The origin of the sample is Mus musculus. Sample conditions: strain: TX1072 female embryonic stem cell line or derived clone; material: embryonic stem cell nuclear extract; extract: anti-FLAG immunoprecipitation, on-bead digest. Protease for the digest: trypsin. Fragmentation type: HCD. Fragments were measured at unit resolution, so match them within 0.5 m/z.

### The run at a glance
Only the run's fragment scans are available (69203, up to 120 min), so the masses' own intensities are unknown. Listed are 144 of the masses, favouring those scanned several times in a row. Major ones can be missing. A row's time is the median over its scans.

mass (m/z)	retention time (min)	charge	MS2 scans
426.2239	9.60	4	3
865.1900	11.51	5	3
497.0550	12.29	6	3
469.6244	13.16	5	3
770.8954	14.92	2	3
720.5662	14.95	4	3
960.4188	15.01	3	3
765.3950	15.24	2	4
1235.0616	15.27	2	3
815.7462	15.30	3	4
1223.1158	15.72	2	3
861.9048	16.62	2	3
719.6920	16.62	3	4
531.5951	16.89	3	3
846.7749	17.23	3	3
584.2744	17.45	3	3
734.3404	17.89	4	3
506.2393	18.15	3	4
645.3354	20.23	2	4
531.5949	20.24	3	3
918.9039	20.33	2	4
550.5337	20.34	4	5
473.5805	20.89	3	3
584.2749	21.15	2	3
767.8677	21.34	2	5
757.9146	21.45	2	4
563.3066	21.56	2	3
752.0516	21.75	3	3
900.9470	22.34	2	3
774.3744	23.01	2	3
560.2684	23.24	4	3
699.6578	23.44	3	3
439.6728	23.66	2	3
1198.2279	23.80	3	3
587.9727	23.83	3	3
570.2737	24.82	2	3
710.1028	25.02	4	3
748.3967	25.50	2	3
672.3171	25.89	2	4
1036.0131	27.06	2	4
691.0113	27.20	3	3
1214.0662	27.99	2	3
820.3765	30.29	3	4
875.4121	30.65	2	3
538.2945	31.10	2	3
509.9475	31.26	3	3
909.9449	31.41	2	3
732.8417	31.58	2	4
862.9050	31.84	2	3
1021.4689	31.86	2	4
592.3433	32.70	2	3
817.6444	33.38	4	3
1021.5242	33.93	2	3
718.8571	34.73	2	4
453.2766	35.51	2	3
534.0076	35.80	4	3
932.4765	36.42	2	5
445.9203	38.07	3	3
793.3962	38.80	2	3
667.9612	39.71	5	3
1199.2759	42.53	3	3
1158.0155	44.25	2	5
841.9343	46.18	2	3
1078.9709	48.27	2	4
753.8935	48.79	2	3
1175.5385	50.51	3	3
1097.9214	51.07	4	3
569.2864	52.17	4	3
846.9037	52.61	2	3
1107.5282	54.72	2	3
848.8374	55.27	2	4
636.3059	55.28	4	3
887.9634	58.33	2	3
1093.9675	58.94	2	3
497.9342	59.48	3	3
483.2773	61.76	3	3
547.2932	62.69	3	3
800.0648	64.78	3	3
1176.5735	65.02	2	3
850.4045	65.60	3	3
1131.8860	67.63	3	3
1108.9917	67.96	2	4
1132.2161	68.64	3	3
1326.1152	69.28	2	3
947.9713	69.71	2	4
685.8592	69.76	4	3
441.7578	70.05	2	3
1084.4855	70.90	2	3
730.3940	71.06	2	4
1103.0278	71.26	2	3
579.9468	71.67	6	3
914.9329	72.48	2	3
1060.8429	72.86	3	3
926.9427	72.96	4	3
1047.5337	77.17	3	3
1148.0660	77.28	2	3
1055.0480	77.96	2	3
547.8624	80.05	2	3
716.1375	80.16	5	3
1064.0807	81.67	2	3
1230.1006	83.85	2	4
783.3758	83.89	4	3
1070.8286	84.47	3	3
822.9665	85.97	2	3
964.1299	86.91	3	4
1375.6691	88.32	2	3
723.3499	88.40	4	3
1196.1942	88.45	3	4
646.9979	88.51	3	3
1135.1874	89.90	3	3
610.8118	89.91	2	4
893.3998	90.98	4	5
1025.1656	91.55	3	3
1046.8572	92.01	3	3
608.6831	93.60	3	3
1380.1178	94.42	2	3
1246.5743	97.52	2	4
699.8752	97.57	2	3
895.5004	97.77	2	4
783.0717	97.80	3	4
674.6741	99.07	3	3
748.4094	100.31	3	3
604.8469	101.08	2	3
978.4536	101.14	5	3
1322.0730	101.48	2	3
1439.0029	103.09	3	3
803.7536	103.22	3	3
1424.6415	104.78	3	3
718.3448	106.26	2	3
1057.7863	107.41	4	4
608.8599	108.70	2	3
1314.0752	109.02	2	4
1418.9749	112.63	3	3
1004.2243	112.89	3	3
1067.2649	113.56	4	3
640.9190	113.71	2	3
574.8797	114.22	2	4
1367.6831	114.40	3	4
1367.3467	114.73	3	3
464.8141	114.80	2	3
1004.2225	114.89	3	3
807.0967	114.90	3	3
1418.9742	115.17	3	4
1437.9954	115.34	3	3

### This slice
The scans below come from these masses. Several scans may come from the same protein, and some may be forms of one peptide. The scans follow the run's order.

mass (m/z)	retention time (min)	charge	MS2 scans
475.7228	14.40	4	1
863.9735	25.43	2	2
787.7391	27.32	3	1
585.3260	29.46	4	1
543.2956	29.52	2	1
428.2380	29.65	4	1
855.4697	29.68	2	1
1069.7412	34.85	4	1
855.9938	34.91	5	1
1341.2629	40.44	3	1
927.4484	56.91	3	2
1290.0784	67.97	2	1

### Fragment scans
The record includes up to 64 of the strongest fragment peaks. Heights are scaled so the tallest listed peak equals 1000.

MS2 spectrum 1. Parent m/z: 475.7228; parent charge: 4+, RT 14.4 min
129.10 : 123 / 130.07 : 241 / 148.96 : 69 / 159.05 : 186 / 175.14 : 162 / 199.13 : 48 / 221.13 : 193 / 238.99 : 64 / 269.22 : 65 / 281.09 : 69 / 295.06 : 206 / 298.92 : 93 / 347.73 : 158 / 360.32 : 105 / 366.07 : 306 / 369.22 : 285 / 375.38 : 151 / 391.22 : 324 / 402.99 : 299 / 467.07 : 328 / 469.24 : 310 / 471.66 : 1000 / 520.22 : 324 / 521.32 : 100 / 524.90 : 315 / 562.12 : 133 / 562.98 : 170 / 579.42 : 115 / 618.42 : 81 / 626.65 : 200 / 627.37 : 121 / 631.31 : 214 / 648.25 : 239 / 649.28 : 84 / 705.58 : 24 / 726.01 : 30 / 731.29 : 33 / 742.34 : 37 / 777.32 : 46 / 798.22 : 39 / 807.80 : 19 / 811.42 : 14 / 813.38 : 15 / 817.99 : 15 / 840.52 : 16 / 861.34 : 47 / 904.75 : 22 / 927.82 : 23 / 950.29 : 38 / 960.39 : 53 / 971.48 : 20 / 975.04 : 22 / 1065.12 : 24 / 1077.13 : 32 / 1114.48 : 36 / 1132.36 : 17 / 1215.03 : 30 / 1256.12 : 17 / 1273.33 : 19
Explained peaks: 175.14 [y1 +R]; 391.22 [y3 +SE]; 520.22 [y4 +E]; 648.25 [y5 +Q]; 777.32 [y6 +E]; 579.42 [b4]; 347.73 [b5^2 +D]; 469.24 [b7^2 +KD]; 562.12 [b8^2 +W]; 375.38 [b8^3]; 626.65 [b9^2 +E]; 631.31 [y5-NH3]; 269.22 [b2-NH3]; 129.10 [a1]; 402.99 [y9^3 or b6-H2O^2]; 159.05 [Imm-W]; 521.32 [y4 isotope]; 649.28 [y5 isotope]
Rank 1: RERHDKDWEQESER (99%)

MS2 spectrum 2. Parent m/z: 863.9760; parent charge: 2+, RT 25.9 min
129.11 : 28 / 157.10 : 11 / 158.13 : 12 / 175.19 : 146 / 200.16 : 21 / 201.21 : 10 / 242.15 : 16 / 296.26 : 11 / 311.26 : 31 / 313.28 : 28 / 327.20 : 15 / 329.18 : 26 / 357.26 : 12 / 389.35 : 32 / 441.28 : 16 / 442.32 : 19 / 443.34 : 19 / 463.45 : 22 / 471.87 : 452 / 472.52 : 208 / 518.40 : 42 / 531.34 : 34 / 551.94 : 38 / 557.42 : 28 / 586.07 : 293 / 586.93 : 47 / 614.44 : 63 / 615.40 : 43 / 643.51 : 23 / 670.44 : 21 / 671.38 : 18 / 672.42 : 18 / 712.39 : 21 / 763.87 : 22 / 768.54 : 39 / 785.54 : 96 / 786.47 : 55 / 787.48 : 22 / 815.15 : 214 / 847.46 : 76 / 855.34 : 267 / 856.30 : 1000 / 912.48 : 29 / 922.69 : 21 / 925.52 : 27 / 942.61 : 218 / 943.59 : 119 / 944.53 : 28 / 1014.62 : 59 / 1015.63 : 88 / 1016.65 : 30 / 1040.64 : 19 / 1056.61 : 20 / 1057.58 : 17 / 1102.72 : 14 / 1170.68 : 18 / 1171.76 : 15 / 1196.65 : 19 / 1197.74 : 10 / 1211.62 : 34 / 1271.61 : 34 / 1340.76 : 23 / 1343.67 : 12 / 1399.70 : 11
Explained peaks: 175.19 [y1 +R]; 531.34 [y4 +LSR]; 942.61 [y8]; 471.87 [y8^2]; 586.07 [y10^2 +LD]; 329.18 [b3 +VTQ]; 557.42 [b5 +LD]; 670.44 [b6 +L]; 785.54 [b7 +D]; 1196.65 [b11]; 313.28 [y2-H2O]; 925.52 [y8-NH3]; 311.26 [b3-H2O]; 768.54 [b7-NH3]; 922.69 [b9-NH3]; 855.34 [precursor-H2O^2]; 786.47 [b7 isotope]; 943.59 [y8 isotope]; 1197.74 [b11 isotope]
Rank 1: VTQLDLDGPKELSRR (99%)

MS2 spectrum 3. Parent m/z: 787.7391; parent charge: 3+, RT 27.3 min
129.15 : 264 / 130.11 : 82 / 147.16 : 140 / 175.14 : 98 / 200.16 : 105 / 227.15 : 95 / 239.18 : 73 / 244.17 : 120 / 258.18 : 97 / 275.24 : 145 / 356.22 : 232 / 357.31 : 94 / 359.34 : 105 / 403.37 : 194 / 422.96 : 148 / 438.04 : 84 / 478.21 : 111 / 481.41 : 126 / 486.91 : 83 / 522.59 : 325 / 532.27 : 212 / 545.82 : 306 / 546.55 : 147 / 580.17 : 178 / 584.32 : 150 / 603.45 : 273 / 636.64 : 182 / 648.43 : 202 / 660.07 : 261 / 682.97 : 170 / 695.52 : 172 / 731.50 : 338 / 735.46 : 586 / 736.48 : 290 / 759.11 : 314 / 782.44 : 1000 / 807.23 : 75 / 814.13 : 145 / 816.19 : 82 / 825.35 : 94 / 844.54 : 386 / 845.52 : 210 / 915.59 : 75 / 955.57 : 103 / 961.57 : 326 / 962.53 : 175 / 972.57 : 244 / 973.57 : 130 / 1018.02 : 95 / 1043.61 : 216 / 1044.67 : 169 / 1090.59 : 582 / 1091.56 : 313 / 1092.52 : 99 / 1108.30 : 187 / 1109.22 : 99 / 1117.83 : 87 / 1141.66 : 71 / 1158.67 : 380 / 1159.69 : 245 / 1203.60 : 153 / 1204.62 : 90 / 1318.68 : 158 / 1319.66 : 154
Explained peaks: 147.16 [y1 +K]; 275.24 [y2 +Q]; 403.37 [y3 +K]; 532.27 [y4 +E]; 603.45 [y5 +A]; 731.50 [y6 +Q]; 844.54 [y7 +L]; 422.96 [y7^2]; 972.57 [y8 +Q]; 486.91 [y8^2]; 1043.61 [y9 +A]; 522.59 [y9^2]; 1158.67 [y10 +D]; 580.17 [y10^2]; 636.64 [y11^2 +I]; 814.13 [y14^2 +PEE]; 648.43 [b5]; 735.46 [b6 +S]; 961.57 [b8 +PE]; 481.41 [b8^2]; 1090.59 [b9 +E]; 545.82 [b9^2]; 1203.60 [b10 +I]; 1318.68 [b11 +D]; 695.52 [b12^2 +A]; 759.11 [b13^2 +Q]; 816.19 [b14^2 +L]; 915.59 [b16^2 +QA]; 1108.30 [b19^2 +EKQ]; 258.18 [y2-NH3]; 955.57 [y8-NH3]; 1141.66 [y10-NH3]; 239.18 [b2-NH3]; 807.23 [b14-H2O^2]; 356.22 [a3]; 660.07 [b11^2 or y17^3]; 736.48 [b6 isotope]; 845.52 [y7 isotope]; 962.53 [b8 isotope]; 973.57 [y8 isotope]; 1044.67 [y9 isotope]; 1091.56 [b9 isotope]; 1159.69 [y10 isotope]; 1204.62 [b10 isotope]; 1319.66 [b11 isotope]
Rank 1: VRQYTSPEEIDAQLQAEKQK (99%)

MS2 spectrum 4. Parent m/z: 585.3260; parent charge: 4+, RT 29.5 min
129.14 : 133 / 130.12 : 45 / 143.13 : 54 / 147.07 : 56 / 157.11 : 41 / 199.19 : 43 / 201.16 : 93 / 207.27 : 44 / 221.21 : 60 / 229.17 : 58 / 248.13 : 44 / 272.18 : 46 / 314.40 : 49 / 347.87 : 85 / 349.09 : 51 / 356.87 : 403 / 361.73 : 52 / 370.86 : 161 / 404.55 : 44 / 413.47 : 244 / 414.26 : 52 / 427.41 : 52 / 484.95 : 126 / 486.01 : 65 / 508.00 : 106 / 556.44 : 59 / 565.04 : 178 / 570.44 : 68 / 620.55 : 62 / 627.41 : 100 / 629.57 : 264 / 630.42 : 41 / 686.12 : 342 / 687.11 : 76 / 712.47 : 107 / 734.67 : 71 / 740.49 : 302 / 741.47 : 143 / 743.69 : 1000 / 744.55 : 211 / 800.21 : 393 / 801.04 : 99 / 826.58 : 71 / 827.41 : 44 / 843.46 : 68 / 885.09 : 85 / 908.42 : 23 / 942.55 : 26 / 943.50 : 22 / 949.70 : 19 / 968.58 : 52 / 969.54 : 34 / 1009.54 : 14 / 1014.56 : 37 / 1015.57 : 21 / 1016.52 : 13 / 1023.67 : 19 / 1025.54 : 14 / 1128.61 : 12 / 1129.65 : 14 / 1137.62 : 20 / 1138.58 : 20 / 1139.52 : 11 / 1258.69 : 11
Explained peaks: 147.07 [y1 +K]; 248.13 [y2 +T]; 1014.56 [y9]; 508.00 [y9^2]; 1128.61 [y10 +N]; 565.04 [y10^2]; 629.57 [y11^2 +E]; 686.12 [y12^2 +I]; 743.69 [y13^2 +D]; 800.21 [y14^2 +I]; 885.09 [y16^2 +GL]; 143.13 [b2^2 +RK]; 221.21 [b4^2 +GV]; 570.44 [b5 +E]; 627.41 [b6 +G]; 740.49 [b7 +L]; 370.86 [b7^2]; 427.41 [b8^2 +I]; 968.58 [b9 +D]; 484.95 [b9^2]; 620.55 [y11-H2O^2]; 413.47 [a4]; 712.47 [a7]; 129.14 [a1 or y1-H2O]; 741.47 [b7 isotope]; 969.54 [b9 isotope]; 1015.57 [y9 isotope]
Rank 1: RKGVEGLIDIENPNRVAQTTK (99%)

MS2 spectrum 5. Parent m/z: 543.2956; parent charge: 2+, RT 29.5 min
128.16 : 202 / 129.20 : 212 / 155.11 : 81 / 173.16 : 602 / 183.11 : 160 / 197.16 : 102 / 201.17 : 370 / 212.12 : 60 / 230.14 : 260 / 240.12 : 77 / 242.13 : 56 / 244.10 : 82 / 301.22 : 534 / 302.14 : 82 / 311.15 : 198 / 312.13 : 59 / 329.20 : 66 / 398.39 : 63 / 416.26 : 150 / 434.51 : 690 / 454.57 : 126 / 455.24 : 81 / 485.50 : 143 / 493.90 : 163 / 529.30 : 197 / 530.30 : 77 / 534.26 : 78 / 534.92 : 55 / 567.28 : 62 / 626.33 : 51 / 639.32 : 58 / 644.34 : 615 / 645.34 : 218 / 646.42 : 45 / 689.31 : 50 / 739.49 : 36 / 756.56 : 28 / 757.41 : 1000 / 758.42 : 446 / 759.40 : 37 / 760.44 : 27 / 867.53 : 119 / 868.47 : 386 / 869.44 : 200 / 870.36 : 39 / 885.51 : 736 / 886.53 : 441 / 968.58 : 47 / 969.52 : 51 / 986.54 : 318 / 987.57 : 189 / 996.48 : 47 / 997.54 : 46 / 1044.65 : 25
Explained peaks: 244.10 [y2 +PK]; 416.26 [y4 +DG]; 529.30 [y5 +L]; 644.34 [y6 +D]; 757.41 [y7 +L]; 885.51 [y8 +Q]; 986.54 [y9 +T]; 493.90 [y9^2]; 201.17 [b2 +VT]; 329.20 [b3 +Q]; 129.20 [y1-H2O]; 626.33 [y6-H2O]; 739.49 [y7-H2O]; 867.53 [y8-H2O]; 868.47 [y8-NH3]; 968.58 [y9-H2O]; 969.52 [y9-NH3]; 183.11 [b2-H2O]; 311.15 [b3-H2O]; 173.16 [a2]; 301.22 [y3 or a3]; 534.26 [precursor-H2O^2]; 530.30 [y5 isotope]; 645.34 [y6 isotope]; 758.42 [y7 isotope]; 869.44 [y8-NH3 isotope]; 886.53 [y8 isotope]; 987.57 [y9 isotope]
Rank 1: VTQLDLDGPK (99%)

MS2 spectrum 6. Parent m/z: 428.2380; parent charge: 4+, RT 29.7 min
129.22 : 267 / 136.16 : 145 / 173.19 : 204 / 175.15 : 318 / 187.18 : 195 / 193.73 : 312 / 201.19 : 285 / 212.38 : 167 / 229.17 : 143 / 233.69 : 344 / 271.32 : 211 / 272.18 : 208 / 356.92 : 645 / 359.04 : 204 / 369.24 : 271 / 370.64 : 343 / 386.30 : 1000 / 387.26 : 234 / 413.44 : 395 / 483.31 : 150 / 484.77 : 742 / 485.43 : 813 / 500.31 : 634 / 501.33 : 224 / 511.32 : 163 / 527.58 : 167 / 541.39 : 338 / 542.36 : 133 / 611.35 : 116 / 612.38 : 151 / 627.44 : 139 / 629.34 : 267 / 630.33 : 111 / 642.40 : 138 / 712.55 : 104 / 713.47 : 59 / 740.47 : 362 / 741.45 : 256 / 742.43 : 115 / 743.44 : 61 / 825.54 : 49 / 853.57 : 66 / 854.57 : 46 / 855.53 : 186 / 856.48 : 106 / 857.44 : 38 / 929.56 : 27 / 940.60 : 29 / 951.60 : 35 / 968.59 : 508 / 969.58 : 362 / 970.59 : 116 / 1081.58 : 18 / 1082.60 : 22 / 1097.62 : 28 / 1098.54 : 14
Relative to scan 4, this peptide measures about 628.35 Da lighter. The peaks in common include scan 4's b6, b7, b7^2, b9 and b9^2. Moved by the same mass, divided by the ion's charge: scan 4's y9 to 386.30 (y3 here), y9^2 to 193.73 (y3^2 here), y10 to 500.31 (y4 here).
Explained peaks: 175.15 [y1 +R]; 386.30 [y3 +PN]; 193.73 [y3^2]; 500.31 [y4 +N]; 629.34 [y5 +E]; 742.43 [y6 +I]; 627.44 [b6]; 740.47 [b7 +L]; 370.64 [b7^2]; 853.57 [b8 +I]; 968.59 [b9 +D]; 484.77 [b9^2]; 1081.58 [b10 +I]; 541.39 [b10^2]; 369.24 [y3-NH3]; 483.31 [y4-NH3]; 611.35 [y5-H2O]; 612.38 [y5-NH3]; 951.60 [b9-NH3]; 129.22 [a1]; 825.54 [a8]; 940.60 [a9]; 387.26 [y3 isotope]; 501.33 [y4 isotope]; 630.33 [y5 isotope]; 743.44 [y6 isotope]; 854.57 [b8 isotope]; 969.58 [b9 isotope]
Rank 1: RKGVEGLIDIENPNR (99%)

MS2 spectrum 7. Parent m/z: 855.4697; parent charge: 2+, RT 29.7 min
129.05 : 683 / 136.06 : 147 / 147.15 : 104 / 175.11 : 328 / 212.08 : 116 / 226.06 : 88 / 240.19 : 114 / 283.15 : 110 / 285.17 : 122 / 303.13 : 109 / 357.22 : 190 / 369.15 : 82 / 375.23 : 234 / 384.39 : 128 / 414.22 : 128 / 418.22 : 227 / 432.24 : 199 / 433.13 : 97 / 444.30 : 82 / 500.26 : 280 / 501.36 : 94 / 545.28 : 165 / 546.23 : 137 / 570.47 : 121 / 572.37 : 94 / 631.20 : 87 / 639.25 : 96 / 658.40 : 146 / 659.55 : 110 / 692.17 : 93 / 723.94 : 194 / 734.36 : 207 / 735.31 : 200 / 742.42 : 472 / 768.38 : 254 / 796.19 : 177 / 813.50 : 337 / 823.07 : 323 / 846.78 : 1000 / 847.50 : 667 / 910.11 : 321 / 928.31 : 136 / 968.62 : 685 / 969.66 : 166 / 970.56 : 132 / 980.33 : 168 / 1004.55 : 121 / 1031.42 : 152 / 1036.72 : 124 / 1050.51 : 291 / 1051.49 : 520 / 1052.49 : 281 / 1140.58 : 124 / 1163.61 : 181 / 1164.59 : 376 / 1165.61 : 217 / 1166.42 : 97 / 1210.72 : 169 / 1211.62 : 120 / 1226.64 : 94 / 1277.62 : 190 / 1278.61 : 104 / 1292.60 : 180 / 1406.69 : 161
Same neutral mass as scan 6, at another charge and at about the same time. Recurring here: scan 6's b9, y1, y4 and y6.
Explained peaks: 175.11 [y1 +R]; 500.26 [y4 +NPN]; 742.42 [y6 +IE]; 1140.58 [y10]; 285.17 [b2 +RK]; 570.47 [b5 +GVE]; 968.62 [b9]; 1210.72 [b11 +IE]; 369.15 [y3-NH3]; 129.05 [a1]; 768.38 [b14^2 or y14-H2O^2]; 846.78 [precursor-H2O^2]; 501.36 [y4 isotope]; 969.66 [b9 isotope]; 1211.62 [b11 isotope]
Rank 1: RKGVEGLIDIENPNR (90%)

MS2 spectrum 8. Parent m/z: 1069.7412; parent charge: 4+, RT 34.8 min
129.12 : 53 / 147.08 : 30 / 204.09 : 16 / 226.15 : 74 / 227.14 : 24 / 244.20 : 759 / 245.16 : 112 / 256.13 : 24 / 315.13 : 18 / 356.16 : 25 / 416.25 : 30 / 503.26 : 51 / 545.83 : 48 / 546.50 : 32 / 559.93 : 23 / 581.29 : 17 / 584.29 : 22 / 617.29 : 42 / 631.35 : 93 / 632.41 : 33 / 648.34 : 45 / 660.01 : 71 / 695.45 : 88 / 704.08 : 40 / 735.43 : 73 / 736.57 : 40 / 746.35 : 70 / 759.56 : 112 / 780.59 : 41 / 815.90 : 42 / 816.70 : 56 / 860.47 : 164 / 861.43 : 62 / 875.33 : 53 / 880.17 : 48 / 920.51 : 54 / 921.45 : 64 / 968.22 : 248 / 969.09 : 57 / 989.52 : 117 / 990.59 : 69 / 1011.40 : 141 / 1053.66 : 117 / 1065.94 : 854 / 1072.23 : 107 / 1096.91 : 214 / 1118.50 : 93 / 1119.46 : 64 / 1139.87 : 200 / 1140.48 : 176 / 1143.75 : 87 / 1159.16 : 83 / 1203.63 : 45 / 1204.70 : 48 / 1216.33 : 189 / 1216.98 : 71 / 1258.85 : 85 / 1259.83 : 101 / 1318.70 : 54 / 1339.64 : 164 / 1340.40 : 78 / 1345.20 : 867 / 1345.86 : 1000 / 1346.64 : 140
Relative to scan 3, the neutral mass is about 1914.74 Da heavier. Shared peaks include that scan's b6, b9^2, b10, b11, b12^2, b13^2, b14^2 and y1.
Explained peaks: 147.08 [y1 +K]; 244.20 [y2 +P]; 416.25 [y4 +GD]; 503.26 [y5 +S]; 631.35 [y7 +GA]; 746.35 [y8 +D]; 860.47 [y10 +GG]; 989.52 [y11 +E]; 1118.50 [y12 +E]; 559.93 [y12^2]; 1259.83 [y24^2]; 256.13 [b2 +VR]; 648.34 [b5 +QYT]; 735.43 [b6 +S]; 545.83 [b9^2 +PEE]; 1203.63 [b10 +I]; 1318.70 [b11 +D]; 660.01 [b11^2]; 695.45 [b12^2 +A]; 759.56 [b13^2 +Q]; 815.90 [b14^2 +L]; 880.17 [b15^2 +Q]; 968.22 [b25^3]; 1053.66 [b27^3 +EQ]; 1096.91 [b28^3 +E]; 1139.87 [b29^3 +E]; 1258.85 [b34^3]; 1345.20 [b37^3 +SGD]; 226.15 [y2-H2O]; 632.41 [y7 isotope]; 736.57 [b6 isotope]; 861.43 [y10 isotope]; 990.59 [y11 isotope]; 1119.46 [y12 isotope]
Rank 1: VRQYTSPEEIDAQLQAEKQKANEEDEQEEGGDGASGDPK (99%)

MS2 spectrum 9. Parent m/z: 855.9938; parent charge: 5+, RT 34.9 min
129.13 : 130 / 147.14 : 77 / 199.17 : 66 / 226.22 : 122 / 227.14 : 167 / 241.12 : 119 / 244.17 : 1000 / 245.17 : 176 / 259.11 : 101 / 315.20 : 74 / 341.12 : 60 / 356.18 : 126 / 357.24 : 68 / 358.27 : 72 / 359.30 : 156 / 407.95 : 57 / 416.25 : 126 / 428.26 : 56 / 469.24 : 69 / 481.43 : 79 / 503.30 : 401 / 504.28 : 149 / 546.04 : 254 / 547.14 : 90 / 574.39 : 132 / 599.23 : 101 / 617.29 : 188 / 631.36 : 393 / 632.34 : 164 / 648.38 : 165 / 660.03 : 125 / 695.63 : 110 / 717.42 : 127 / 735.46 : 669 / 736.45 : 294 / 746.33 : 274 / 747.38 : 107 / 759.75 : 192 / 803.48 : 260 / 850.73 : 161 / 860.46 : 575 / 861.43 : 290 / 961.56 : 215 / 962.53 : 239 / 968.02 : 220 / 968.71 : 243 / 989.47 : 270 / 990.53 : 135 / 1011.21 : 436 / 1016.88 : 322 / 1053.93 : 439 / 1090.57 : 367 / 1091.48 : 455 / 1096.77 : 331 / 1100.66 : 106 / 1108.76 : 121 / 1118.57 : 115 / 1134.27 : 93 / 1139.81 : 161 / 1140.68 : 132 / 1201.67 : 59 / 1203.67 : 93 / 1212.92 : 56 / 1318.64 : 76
The same neutral mass as scan 8, at another charge and at about the same time. Shared peaks include scan 8's y2, y4, y5, y7, y8, y10, y11 and y12.
Explained peaks: 147.14 [y1 +K]; 244.17 [y2 +P]; 359.30 [y3 +D]; 416.25 [y4 +G]; 503.30 [y5 +S]; 574.39 [y6 +A]; 631.36 [y7 +G]; 746.33 [y8 +D]; 803.48 [y9 +G]; 860.46 [y10 +G]; 989.47 [y11 +E]; 1118.57 [y12 +E]; 648.38 [b5]; 735.46 [b6 +S]; 961.56 [b8 +PE]; 481.43 [b8^2]; 1090.57 [b9 +E]; 546.04 [b9^2]; 1203.67 [b10 +I]; 1318.64 [b11 +D]; 660.03 [b11^2]; 695.63 [b12^2 +A]; 759.75 [b13^2 +Q]; 1011.21 [b26^3]; 1053.93 [b27^3 +Q]; 1096.77 [b28^3 +E]; 1139.81 [b29^3 +E]; 226.22 [y2-H2O]; 227.14 [y2-NH3]; 341.12 [y3-H2O]; 717.42 [b6-H2O]; 504.28 [y5 isotope]; 632.34 [y7 isotope]; 736.45 [b6 isotope]; 747.38 [y8 isotope]; 861.43 [y10 isotope]; 990.53 [y11 isotope]
Rank 1: VRQYTSPEEIDAQLQAEKQKANEEDEQEEGGDGASGDPK (99%)

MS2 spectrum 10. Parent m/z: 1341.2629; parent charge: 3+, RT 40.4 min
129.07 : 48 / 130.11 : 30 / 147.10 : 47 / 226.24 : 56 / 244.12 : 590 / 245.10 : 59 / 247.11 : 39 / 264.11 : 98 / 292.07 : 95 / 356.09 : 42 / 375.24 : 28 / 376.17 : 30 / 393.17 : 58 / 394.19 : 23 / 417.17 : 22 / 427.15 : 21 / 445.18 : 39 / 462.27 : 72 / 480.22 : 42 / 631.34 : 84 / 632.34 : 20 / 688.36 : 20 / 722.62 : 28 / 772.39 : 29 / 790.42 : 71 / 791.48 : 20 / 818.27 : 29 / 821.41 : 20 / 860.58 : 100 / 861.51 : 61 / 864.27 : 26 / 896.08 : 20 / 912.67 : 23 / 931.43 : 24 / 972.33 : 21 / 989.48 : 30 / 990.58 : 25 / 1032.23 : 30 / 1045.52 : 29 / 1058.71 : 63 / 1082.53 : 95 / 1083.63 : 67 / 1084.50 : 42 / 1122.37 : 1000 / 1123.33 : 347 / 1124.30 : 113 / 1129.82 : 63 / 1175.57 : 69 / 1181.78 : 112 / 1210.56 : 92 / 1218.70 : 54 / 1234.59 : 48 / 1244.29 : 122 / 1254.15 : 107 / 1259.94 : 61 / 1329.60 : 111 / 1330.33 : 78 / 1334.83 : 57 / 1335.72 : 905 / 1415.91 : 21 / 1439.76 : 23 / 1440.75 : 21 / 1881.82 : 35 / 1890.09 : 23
Explained peaks: 147.10 [y1 +K]; 244.12 [y2 +P]; 631.34 [y7]; 860.58 [y10 +GGD]; 989.48 [y11 +E]; 1210.56 [y34^3]; 292.07 [b2 +QY]; 393.17 [b3 +T]; 480.22 [b4 +S]; 129.07 [y1-H2O]; 226.24 [y2-H2O]; 972.33 [y11-NH3]; 375.24 [b3-H2O]; 376.17 [b3-NH3]; 462.27 [b4-H2O]; 818.27 [b7-NH3]; 931.43 [b8-NH3]; 1045.52 [b9-H2O]; 264.11 [a2]; 1234.59 [a11]; 1244.29 [y35^3 or b11-H2O]; 1335.72 [precursor-NH3^3]; 632.34 [y7 isotope]; 861.51 [y10 isotope]
Rank 1: QYTSPEEIDAQLQAEKQKANEEDEQEEGGDGASGDPK with an M+1 precursor (45%) or QYTSPEEIDAQLQAEKQKAN[Deamidated]EEDEQEEGGDGASGDPK (20%) or QYTSPEEIDAQLQAEKQKANEEDEQ[Deamidated]EEGGDGASGDPK (10%)

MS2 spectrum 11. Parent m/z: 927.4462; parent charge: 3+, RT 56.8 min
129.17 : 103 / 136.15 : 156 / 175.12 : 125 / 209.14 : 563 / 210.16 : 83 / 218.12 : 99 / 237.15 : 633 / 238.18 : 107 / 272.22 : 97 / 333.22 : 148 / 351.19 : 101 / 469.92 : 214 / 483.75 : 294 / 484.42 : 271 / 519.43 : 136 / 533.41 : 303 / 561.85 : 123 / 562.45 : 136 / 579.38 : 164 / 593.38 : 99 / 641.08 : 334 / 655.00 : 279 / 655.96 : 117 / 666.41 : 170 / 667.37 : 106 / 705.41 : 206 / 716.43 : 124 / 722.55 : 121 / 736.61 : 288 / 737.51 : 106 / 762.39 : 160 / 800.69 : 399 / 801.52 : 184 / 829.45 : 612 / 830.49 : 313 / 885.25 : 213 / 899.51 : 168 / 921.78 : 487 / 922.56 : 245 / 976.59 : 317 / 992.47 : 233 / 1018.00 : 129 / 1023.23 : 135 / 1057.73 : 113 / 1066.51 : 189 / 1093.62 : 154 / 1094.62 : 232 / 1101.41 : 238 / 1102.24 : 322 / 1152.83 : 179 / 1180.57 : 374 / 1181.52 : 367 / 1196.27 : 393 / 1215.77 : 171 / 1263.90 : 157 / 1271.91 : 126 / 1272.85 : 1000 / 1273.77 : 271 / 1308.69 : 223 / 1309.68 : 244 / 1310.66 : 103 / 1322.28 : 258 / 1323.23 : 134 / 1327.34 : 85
Explained peaks: 175.12 [y1 +R]; 666.41 [y6]; 992.47 [y8 +YY]; 1093.62 [y9 +T]; 1180.57 [y10 +S]; 1309.68 [y11 +Q[Deamidated]]; 1101.41 [y18^2]; 1215.77 [y20^2 +ID]; 1272.85 [y21^2 +N]; 1322.28 [y22^2 +V]; 237.15 [b2 +HV]; 351.19 [b3 +N]; 579.38 [b5 +ID]; 716.43 [b6 +H]; 483.75 [b8^2 +LH]; 533.41 [b9^2 +V]; 561.85 [b10^2 +G]; 1308.69 [b11 +W]; 655.00 [b11^2]; 736.61 [b12^2 +Y]; 800.69 [b13^2 +Q[Deamidated]]; 333.22 [b3-H2O]; 209.14 [a2]; 1094.62 [a10]; 829.45 [y7 or b7]; 976.59 [y16^2 or b16^2]; 921.78 [precursor-H2O^3]; 136.15 [Imm-Y]; 1310.66 [y11 isotope]
Rank 1: HVNIDHLHVGWYQ[Deamidated]STYYGSFVTR (75%)

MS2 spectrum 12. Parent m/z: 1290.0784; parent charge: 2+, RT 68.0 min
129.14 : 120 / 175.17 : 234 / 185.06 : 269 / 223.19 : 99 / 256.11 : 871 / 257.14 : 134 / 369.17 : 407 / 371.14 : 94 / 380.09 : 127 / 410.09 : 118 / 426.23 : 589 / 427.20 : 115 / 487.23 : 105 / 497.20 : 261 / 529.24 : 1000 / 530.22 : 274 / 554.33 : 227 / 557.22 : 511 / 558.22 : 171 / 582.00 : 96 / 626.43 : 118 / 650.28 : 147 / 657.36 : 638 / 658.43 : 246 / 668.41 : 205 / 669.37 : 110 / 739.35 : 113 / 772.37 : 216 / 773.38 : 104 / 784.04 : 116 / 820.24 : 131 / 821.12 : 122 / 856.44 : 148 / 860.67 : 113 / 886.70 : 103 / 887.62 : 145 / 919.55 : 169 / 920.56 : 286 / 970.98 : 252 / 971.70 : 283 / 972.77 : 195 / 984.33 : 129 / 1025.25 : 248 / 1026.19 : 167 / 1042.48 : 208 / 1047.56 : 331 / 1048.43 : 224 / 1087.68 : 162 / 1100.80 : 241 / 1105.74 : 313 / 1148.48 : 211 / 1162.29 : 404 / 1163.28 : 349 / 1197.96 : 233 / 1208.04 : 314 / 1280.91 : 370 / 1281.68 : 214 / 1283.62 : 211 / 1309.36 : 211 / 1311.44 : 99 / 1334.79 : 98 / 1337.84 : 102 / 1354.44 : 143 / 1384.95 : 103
Explained peaks: 175.17 [y1 +R]; 529.24 [y5]; 657.36 [y6 +K]; 772.37 [y7 +D]; 919.55 [y8 +F]; 1047.56 [y9 +Q]; 856.44 [y15^2]; 920.56 [y17^2 +GA]; 984.33 [y19^2 +GA]; 1105.74 [y23^2]; 1162.29 [y24^2 +L]; 257.14 [b3 +[Carbamyl]-AAA]; 427.20 [b5 +LG]; 669.37 [b9]; 1280.91 [precursor-H2O^2]; 530.22 [y5 isotope]; 658.43 [y6 isotope]; 773.38 [y7 isotope]; 1048.43 [y9 isotope]
Rank 1: [Carbamyl]-AAALGAGGGAGAGDDDFDQFDKPGAER (50%)

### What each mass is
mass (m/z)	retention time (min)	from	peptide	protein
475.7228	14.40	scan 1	RERHDKDWEQESER	Phf3
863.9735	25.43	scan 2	VTQLDLDGPKELSRR	Pdap1
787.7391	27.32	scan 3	VRQYTSPEEIDAQLQAEKQK	Pdap1
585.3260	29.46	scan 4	RKGVEGLIDIENPNRVAQTTK	Pdap1
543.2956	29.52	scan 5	VTQLDLDGPK	Pdap1
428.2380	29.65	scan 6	RKGVEGLIDIENPNR	Pdap1
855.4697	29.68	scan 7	RKGVEGLIDIENPNR	Pdap1
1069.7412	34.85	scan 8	VRQYTSPEEIDAQLQAEKQKANEEDEQEEGGDGASGDPK	Pdap1
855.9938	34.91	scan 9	VRQYTSPEEIDAQLQAEKQKANEEDEQEEGGDGASGDPK	Pdap1
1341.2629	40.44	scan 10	QYTSPEEIDAQLQAEKQKANEEDEQEEGGDGASGDPK with an M+1 precursor (only a guess)	Pdap1, if the peptide is right
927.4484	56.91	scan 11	HVNIDHLHVGWYQ[Deamidated]STYYGSFVTR (uncertain)	Eif3h, if the peptide is right
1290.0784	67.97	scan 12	[Carbamyl]-AAALGAGGGAGAGDDDFDQFDKPGAER (uncertain)	Rbm33, if the peptide is right

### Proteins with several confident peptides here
- Scans 2, 3, 4, 5, 6, 7, 8 and 9: 6 peptides of 28 kDa heat- and acid-stable phosphoprotein (Pdap1, Q3UHX2). These scans cover residues 14-52, 74-94 and 96-110 of its 181 residues. Scan 10 may belong here too.